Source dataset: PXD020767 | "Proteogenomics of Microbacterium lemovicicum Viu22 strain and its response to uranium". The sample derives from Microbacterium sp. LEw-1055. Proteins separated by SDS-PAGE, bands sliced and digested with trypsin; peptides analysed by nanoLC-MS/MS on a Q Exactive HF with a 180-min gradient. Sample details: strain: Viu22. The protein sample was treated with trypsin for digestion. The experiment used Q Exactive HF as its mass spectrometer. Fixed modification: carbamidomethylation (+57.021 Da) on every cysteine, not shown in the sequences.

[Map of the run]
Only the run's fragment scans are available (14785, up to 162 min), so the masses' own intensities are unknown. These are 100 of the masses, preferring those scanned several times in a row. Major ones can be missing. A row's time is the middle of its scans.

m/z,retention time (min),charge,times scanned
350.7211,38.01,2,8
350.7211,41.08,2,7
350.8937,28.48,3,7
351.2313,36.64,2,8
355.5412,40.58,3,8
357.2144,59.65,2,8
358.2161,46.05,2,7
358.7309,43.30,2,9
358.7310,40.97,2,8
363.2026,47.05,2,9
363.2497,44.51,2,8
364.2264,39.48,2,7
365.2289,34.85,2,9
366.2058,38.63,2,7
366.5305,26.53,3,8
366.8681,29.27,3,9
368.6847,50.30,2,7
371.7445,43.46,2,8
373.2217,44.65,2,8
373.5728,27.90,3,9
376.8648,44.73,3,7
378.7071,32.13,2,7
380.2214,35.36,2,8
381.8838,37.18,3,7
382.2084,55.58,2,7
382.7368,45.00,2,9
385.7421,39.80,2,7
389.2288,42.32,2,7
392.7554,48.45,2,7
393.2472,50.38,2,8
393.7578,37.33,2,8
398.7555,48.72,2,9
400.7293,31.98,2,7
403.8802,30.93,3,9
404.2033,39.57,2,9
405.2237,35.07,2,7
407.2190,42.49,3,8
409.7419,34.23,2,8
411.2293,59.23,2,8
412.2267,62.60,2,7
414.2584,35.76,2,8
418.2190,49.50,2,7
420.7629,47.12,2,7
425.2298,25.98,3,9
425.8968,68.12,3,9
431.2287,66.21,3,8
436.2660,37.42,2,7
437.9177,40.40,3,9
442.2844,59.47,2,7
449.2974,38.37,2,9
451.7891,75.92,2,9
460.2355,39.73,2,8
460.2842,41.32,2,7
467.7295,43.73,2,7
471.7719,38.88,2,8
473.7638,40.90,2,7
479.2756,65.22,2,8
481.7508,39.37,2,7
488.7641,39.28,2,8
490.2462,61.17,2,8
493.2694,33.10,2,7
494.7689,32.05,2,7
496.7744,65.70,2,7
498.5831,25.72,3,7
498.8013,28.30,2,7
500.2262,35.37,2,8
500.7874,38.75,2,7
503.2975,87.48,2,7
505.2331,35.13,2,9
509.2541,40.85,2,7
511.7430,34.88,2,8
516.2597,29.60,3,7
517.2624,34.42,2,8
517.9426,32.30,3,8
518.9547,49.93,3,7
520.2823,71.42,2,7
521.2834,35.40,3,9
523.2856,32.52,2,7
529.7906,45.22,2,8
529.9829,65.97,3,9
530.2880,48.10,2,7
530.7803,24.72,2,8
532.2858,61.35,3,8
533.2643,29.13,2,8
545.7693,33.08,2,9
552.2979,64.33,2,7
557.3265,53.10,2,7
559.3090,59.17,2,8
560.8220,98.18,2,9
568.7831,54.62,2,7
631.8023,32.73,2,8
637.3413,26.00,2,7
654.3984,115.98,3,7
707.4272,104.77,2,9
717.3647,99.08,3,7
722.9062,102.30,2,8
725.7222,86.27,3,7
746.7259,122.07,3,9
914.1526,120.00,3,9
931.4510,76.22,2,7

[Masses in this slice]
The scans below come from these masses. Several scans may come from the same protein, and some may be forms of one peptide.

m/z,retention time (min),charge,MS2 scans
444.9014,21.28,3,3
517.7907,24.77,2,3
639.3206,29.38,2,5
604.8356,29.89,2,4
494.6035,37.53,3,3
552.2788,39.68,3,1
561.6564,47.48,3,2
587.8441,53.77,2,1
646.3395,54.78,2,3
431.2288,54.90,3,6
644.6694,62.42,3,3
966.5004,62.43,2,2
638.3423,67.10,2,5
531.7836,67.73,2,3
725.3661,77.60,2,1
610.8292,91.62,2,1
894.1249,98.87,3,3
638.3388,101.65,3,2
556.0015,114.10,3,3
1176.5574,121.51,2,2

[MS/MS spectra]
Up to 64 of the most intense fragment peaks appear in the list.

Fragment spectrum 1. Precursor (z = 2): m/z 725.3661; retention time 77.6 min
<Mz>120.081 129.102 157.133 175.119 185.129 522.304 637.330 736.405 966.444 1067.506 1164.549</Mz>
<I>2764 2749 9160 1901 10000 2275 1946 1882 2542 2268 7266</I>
Best hit: AITPTDDVDAYLR (0.99)
Fragment annotation: 157.133 [a2]; 175.119 [y1]; 185.129 [b2]; 522.304 [y4]; 637.330 [y5]; 736.405 [y6]; 966.444 [y8]; 1067.506 [y9]; 1164.549 [y10]

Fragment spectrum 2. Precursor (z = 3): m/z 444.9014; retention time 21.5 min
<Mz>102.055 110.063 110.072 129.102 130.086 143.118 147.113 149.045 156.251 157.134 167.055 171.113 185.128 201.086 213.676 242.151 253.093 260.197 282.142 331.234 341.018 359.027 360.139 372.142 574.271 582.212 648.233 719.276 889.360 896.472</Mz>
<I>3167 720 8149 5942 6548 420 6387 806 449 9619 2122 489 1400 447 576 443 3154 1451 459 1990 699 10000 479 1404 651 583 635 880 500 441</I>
Best hit: AIHDHEEAVALK (0.99)
Source protein: Large ribosomal subunit protein bL9 (rplI, A0A147F0S4, Microbacterium testaceum)
Fragment annotation: 102.055 [immonium E]; 110.072 [immonium H]; 129.102 [y1-H2O]; 130.086 [y1-NH3]; 143.118 [int(AV-CO)]; 147.113 [y1]; 157.134 [a2]; 171.113 [int(AV)]; 185.128 [b2]; 201.086 [int(EA)]; 242.151 [int(AVA)]; 253.093 [int(HD)]; 260.197 [y2]; 331.234 [y3]; 574.271 [b5]; 896.472 [y8]

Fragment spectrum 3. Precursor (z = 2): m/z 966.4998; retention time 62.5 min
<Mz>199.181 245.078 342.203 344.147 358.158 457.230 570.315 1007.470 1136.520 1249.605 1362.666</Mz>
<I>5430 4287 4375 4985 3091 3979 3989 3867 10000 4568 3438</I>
Best hit: IIDEVLIETDGTENKSR (0.90)
Fragment annotation: 199.181 [a2]; 245.078 [int(DE)]; 342.203 [b3]; 344.147 [int(DEV)]; 457.230 [int(IDEV)]; 570.315 [b5]; 1007.470 [y9]; 1136.520 [y10]; 1249.605 [y11]

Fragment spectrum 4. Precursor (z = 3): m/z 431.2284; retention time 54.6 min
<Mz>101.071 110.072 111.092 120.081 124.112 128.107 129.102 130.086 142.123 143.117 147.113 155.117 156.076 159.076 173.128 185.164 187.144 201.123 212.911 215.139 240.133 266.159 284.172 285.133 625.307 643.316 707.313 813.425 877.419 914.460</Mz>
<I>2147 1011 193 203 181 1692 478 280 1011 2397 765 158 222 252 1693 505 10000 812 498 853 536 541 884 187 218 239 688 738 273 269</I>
Best hit: TIVTGIEM[Oxidation]FHK (0.99)
Fragment annotation: 110.072 [immonium H]; 120.081 [immonium F]; 129.102 [y1-H2O]; 130.086 [y1-NH3]; 147.113 [y1]; 159.076 [int(TG)]; 173.128 [int(VT-CO)]; 187.144 [a2]; 201.123 [int(VT)]; 215.139 [b2]; 266.159 [y2-H2O]; 284.172 [y2]; 285.133 [int(FH)]; 643.316 [y5-CH4SO]; 707.313 [y5]; 813.425 [y7-CH4SO]; 877.419 [y7]

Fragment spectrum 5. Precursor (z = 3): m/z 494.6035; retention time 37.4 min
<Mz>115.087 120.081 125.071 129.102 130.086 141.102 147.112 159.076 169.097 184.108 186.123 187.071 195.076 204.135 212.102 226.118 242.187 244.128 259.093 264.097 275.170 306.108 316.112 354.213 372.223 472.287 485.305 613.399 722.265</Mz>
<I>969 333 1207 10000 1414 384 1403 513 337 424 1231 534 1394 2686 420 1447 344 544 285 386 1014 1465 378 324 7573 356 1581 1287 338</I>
Best hit: NPQTGEEIKIPAGK (0.99)
Fragment annotation: 129.102 [y1-H2O]; 130.086 [y1-NH3]; 141.102 [int(PA-CO)]; 147.112 [y1]; 159.076 [int(TG)]; 169.097 [int(PA)]; 184.108 [a2]; 186.123 [y2-H2O]; 187.071 [int(GE)]; 195.076 [b2-NH3]; 204.135 [y2]; 212.102 [b2]; 226.118 [int(PQ)]; 242.187 [int(IK)]; 259.093 [int(EE)]; 275.170 [y3]; 316.112 [int(GEE)]; 354.213 [y4-H2O]; 372.223 [y4]; 485.305 [y5]; 613.399 [y6]

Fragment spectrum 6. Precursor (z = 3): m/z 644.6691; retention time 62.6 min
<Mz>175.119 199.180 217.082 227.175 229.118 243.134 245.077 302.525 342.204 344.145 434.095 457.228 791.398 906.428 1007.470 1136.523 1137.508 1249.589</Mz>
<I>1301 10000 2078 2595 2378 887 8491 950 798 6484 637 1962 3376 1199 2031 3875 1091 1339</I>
Same neutral mass as scan 3, in a different charge state and at about the same time. The peaks in common include that scan's b3, y9, y10 and y11.
Best hit: IIDEVLIETDGTENKSR (0.99)
Fragment annotation: 175.119 [y1]; 199.180 [a2]; 217.082 [int(TD)]; 227.175 [b2]; 229.118 [int(ID)]; 243.134 [int(IE)]; 245.077 [int(DE)]; 342.204 [b3]; 344.145 [int(DEV)]; 457.228 [int(IDEV)]; 791.398 [y7]; 906.428 [y8]; 1007.470 [y9]; 1136.523 [y10]; 1249.589 [y11]

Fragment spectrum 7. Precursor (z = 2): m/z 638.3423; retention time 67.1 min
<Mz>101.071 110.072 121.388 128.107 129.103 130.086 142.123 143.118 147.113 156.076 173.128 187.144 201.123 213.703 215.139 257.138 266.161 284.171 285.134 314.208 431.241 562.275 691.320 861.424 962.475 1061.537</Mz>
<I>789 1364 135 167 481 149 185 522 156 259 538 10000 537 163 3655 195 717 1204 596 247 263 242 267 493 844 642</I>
Relative to scan 4, the neutral mass is about 15.99 Da lighter. Shared peaks include that scan's b2, y1 and y2. Moved by the same mass: scan 4's y5 to 691.320, y7 to 861.424.
Best hit: TIVTGIEMFHK (0.99)
Fragment annotation: 110.072 [immonium H]; 129.103 [y1-H2O]; 130.086 [y1-NH3]; 147.113 [y1]; 173.128 [int(VT-CO)]; 187.144 [a2]; 201.123 [int(VT)]; 215.139 [b2]; 257.138 [int(FH-CO)]; 266.161 [y2-H2O]; 284.171 [y2]; 285.134 [int(FH)]; 314.208 [b3]; 431.241 [y3]; 562.275 [y4]; 691.320 [y5]; 861.424 [y7]; 962.475 [y8]; 1061.537 [y9]

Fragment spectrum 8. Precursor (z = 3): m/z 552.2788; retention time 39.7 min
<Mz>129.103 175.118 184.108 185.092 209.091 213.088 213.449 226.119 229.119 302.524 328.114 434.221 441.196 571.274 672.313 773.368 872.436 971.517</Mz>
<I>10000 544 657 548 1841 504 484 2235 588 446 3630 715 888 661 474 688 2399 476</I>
Best hit: DKPDDLVVTTHVCR (0.98)
Fragment annotation: 175.118 [y1]; 226.119 [b2-H2O]; 328.114 [int(PDD)]; 434.221 [y3]; 441.196 [int(PDDL)]; 571.274 [y4]; 773.368 [y6]; 872.436 [y7]

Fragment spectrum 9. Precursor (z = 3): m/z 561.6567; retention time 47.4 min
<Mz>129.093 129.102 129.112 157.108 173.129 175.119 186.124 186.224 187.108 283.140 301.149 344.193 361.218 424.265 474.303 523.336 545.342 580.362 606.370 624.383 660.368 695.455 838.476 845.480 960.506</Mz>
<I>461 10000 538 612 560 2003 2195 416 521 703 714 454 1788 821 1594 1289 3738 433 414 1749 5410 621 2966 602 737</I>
Best hit: RPGIVTVDGKDAISVR (0.99)
Fragment annotation: 129.112 [a1]; 157.108 [y1-H2O]; 175.119 [y1]; 186.124 [int(GK)]; 187.108 [int(SV)]; 301.149 [int(DGK)]; 344.193 [y3-NH3]; 361.218 [y3]; 424.265 [b4]; 474.303 [y4]; 523.336 [b5]; 545.342 [y5]; 606.370 [b6-H2O]; 624.383 [b6]; 660.368 [y6]; 838.476 [b8]; 845.480 [y8]; 960.506 [y9]

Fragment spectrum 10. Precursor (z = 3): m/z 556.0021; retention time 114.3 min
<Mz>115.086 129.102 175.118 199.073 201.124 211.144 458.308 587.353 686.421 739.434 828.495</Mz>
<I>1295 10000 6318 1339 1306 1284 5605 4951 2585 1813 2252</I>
Best hit: LKPLSEAVAAVEAIVR (0.90)
Fragment annotation: 175.118 [y1]; 201.124 [int(LS)]; 211.144 [int(PL)]; 458.308 [y4]; 587.353 [y5]; 686.421 [y6]; 739.434 [b7]; 828.495 [y8]

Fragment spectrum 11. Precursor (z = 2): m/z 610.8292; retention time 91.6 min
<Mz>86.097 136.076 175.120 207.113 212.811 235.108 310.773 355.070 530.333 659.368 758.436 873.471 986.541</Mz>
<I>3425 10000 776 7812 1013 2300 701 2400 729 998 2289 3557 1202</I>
Best hit: AYLDVEEIIR (0.99)
Fragment annotation: 86.097 [immonium L/I]; 136.076 [immonium Y]; 175.120 [y1]; 207.113 [a2]; 235.108 [b2]; 530.333 [y4]; 659.368 [y5]; 758.436 [y6]; 873.471 [y7]; 986.541 [y8]

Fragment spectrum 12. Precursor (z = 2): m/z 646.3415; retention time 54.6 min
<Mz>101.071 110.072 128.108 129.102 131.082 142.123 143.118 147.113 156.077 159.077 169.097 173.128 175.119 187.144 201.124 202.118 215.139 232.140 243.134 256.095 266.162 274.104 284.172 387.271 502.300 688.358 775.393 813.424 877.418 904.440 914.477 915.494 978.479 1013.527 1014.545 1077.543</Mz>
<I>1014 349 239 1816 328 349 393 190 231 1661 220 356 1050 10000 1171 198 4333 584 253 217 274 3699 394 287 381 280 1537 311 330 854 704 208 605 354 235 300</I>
Same neutral mass as scan 4, in a different charge state and at about the same time. The peaks in common include scan 4's b2, y1, y2 and y7.
Best hit: TIVTGIEM[Oxidation]FHK (0.99)
Fragment annotation: 110.072 [immonium H]; 129.102 [y1-H2O]; 131.082 [int(TG-CO)]; 147.113 [y1]; 159.077 [int(TG)]; 173.128 [int(VT-CO)]; 187.144 [a2]; 201.124 [int(VT)]; 215.139 [b2]; 243.134 [int(IE)]; 266.162 [y2-H2O]; 284.172 [y2]; 813.424 [y7-CH4SO]; 877.418 [y7]; 914.477 [y8-CH4SO]; 978.479 [y8]; 1077.543 [y9]

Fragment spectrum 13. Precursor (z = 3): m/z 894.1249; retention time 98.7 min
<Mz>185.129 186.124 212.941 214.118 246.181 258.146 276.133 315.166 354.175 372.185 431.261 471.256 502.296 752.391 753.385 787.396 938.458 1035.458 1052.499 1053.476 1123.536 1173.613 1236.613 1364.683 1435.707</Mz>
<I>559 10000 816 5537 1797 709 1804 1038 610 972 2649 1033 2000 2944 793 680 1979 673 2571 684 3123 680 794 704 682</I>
Best hit: NVTGVTTNPTIFAGALANGESYAGQVK (0.99)
Fragment annotation: 185.129 [int(AL)]; 186.124 [a2]; 214.118 [b2]; 246.181 [y2]; 258.146 [int(VTG)]; 276.133 [int(FAG)]; 315.166 [b3]; 354.175 [b4-H2O]; 372.185 [b4]; 431.261 [y4]; 471.256 [b5]; 502.296 [y5]; 752.391 [y7]; 787.396 [b8]; 938.458 [y9]; 1052.499 [y10]; 1123.536 [y11]; 1236.613 [y12]; 1364.683 [y14]; 1435.707 [y15]

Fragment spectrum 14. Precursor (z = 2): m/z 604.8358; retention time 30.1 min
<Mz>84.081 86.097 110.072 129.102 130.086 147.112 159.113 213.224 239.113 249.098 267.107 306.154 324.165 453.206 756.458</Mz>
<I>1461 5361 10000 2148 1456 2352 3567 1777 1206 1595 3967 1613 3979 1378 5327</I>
Best hit: SVHEPLQTGIK (0.90)
Source protein: ATP synthase subunit alpha (atpA, A0A147ESU5, Microbacterium testaceum)
Fragment annotation: 84.081 [immonium K-NH3]; 86.097 [immonium L/I]; 110.072 [immonium H]; 129.102 [y1-H2O]; 130.086 [y1-NH3]; 147.112 [y1]; 159.113 [a2]; 239.113 [int(HE-CO)]; 249.098 [int(HE-H2O)]; 267.107 [int(HE)]; 306.154 [b3-H2O]; 324.165 [b3]; 453.206 [b4]; 756.458 [y7]

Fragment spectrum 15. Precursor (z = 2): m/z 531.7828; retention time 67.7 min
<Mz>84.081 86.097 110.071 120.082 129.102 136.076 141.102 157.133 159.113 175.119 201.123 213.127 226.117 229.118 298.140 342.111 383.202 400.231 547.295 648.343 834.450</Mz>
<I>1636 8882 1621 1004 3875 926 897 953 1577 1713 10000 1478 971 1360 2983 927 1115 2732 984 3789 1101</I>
Best hit: DLSVTFPQR (0.99)
Source protein: Oligopeptide ABC transporter ATP-binding protein OppF (oppD, A0A4Y3QLQ8, Microbacterium testaceum)
Fragment annotation: 86.097 [immonium L/I]; 120.082 [immonium F]; 175.119 [y1]; 201.123 [a2]; 226.117 [int(PQ)]; 229.118 [b2]; 298.140 [b3-H2O]; 383.202 [y3-NH3]; 400.231 [y3]; 547.295 [y4]; 648.343 [y5]; 834.450 [y7]

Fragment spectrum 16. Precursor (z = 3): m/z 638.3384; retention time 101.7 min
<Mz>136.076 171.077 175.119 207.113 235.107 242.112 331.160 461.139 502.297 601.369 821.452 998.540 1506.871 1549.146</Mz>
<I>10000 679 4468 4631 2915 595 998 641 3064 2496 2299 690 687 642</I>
Best hit: AYITSAALAETGYVVLDR (0.90)
Fragment annotation: 136.076 [immonium Y]; 175.119 [y1]; 207.113 [a2]; 235.107 [b2]; 331.160 [int(TSAA)]; 502.297 [y4]; 601.369 [y5]; 821.452 [y7]

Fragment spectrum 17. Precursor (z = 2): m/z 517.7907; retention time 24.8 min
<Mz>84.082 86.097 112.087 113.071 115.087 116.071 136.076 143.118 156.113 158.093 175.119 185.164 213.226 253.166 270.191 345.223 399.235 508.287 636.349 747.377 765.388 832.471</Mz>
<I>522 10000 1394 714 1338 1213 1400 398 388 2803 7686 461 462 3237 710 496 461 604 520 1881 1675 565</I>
Best hit: LREQYGIR (0.99)
Source protein: Small ribosomal subunit protein uS4 (rpsD, A0A147ESQ4, Microbacterium testaceum)
Fragment annotation: 86.097 [immonium L/I]; 112.087 [immonium R-NH3]; 136.076 [immonium Y]; 158.093 [y1-NH3]; 175.119 [y1]; 253.166 [b2-NH3]; 270.191 [b2]; 345.223 [y3]; 399.235 [b3]; 508.287 [y4]; 636.349 [y5]; 747.377 [b6]; 765.388 [y6]

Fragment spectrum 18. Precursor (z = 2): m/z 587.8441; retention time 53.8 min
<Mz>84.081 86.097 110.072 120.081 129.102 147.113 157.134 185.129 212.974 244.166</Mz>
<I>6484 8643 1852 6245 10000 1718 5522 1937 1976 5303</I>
Best hit: ALAKLDAFTPK (0.90)
Source protein: Peptidase M13 (RSA3_06135, A0A147F9H0, Microbacterium testaceum)
Fragment annotation: 84.081 [immonium K-NH3]; 86.097 [immonium L/I]; 120.081 [immonium F]; 129.102 [y1-H2O]; 147.113 [y1]; 157.134 [a2]; 185.129 [b2]; 244.166 [y2]

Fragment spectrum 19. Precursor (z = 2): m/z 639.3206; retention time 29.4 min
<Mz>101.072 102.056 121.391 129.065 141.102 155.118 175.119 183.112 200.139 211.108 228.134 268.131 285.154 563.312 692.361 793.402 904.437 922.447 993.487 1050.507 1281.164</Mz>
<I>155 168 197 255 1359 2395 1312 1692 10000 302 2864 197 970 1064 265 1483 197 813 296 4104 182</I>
Best hit: NIGAETESTTVR (0.99)
Fragment annotation: 101.072 [int(GA-CO)]; 102.056 [immonium E]; 129.065 [int(GA)]; 175.119 [y1]; 200.139 [a2]; 211.108 [b2-NH3]; 228.134 [b2]; 268.131 [b3-NH3]; 285.154 [b3]; 563.312 [y5]; 692.361 [y6]; 793.402 [y7]; 904.437 [y8-H2O]; 922.447 [y8]; 993.487 [y9]; 1050.507 [y10]

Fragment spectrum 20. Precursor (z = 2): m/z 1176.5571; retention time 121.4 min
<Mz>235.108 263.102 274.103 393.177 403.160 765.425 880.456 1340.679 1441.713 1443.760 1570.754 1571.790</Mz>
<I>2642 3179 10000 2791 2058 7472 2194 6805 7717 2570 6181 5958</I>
Best hit: SADFFDVETYPSIDFVSTGVR (0.90)
Fragment annotation: 235.108 [int(DF-CO)]; 263.102 [int(DF)]; 274.103 [b3]; 403.160 [b4-H2O]; 765.425 [y7]; 880.456 [y8]; 1340.679 [y12]; 1441.713 [y13]; 1570.754 [y14]

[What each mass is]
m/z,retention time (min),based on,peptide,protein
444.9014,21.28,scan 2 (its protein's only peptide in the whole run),AIHDHEEAVALK,rplI (rests on one peptide)
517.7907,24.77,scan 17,LREQYGIR,rpsD
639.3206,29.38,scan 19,NIGAETESTTVR,-
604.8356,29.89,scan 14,SVHEPLQTGIK,atpA
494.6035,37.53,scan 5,NPQTGEEIKIPAGK,-
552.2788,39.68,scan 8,DKPDDLVVTTHVCR,-
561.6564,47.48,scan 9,RPGIVTVDGKDAISVR,-
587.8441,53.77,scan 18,ALAKLDAFTPK,Peptidase M13 (A0A147F9H0)
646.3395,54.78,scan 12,TIVTGIEM[Oxidation]FHK,-
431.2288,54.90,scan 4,TIVTGIEM[Oxidation]FHK,-
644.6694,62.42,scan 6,IIDEVLIETDGTENKSR,-
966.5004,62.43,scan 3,IIDEVLIETDGTENKSR,-
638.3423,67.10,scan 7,TIVTGIEMFHK,-
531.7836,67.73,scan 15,DLSVTFPQR,oppD
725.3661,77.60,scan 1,AITPTDDVDAYLR,-
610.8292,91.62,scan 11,AYLDVEEIIR,-
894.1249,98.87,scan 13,NVTGVTTNPTIFAGALANGESYAGQVK,-
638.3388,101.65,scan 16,AYITSAALAETGYVVLDR,-
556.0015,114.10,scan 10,LKPLSEAVAAVEAIVR,-
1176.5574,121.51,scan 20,SADFFDVETYPSIDFVSTGVR,-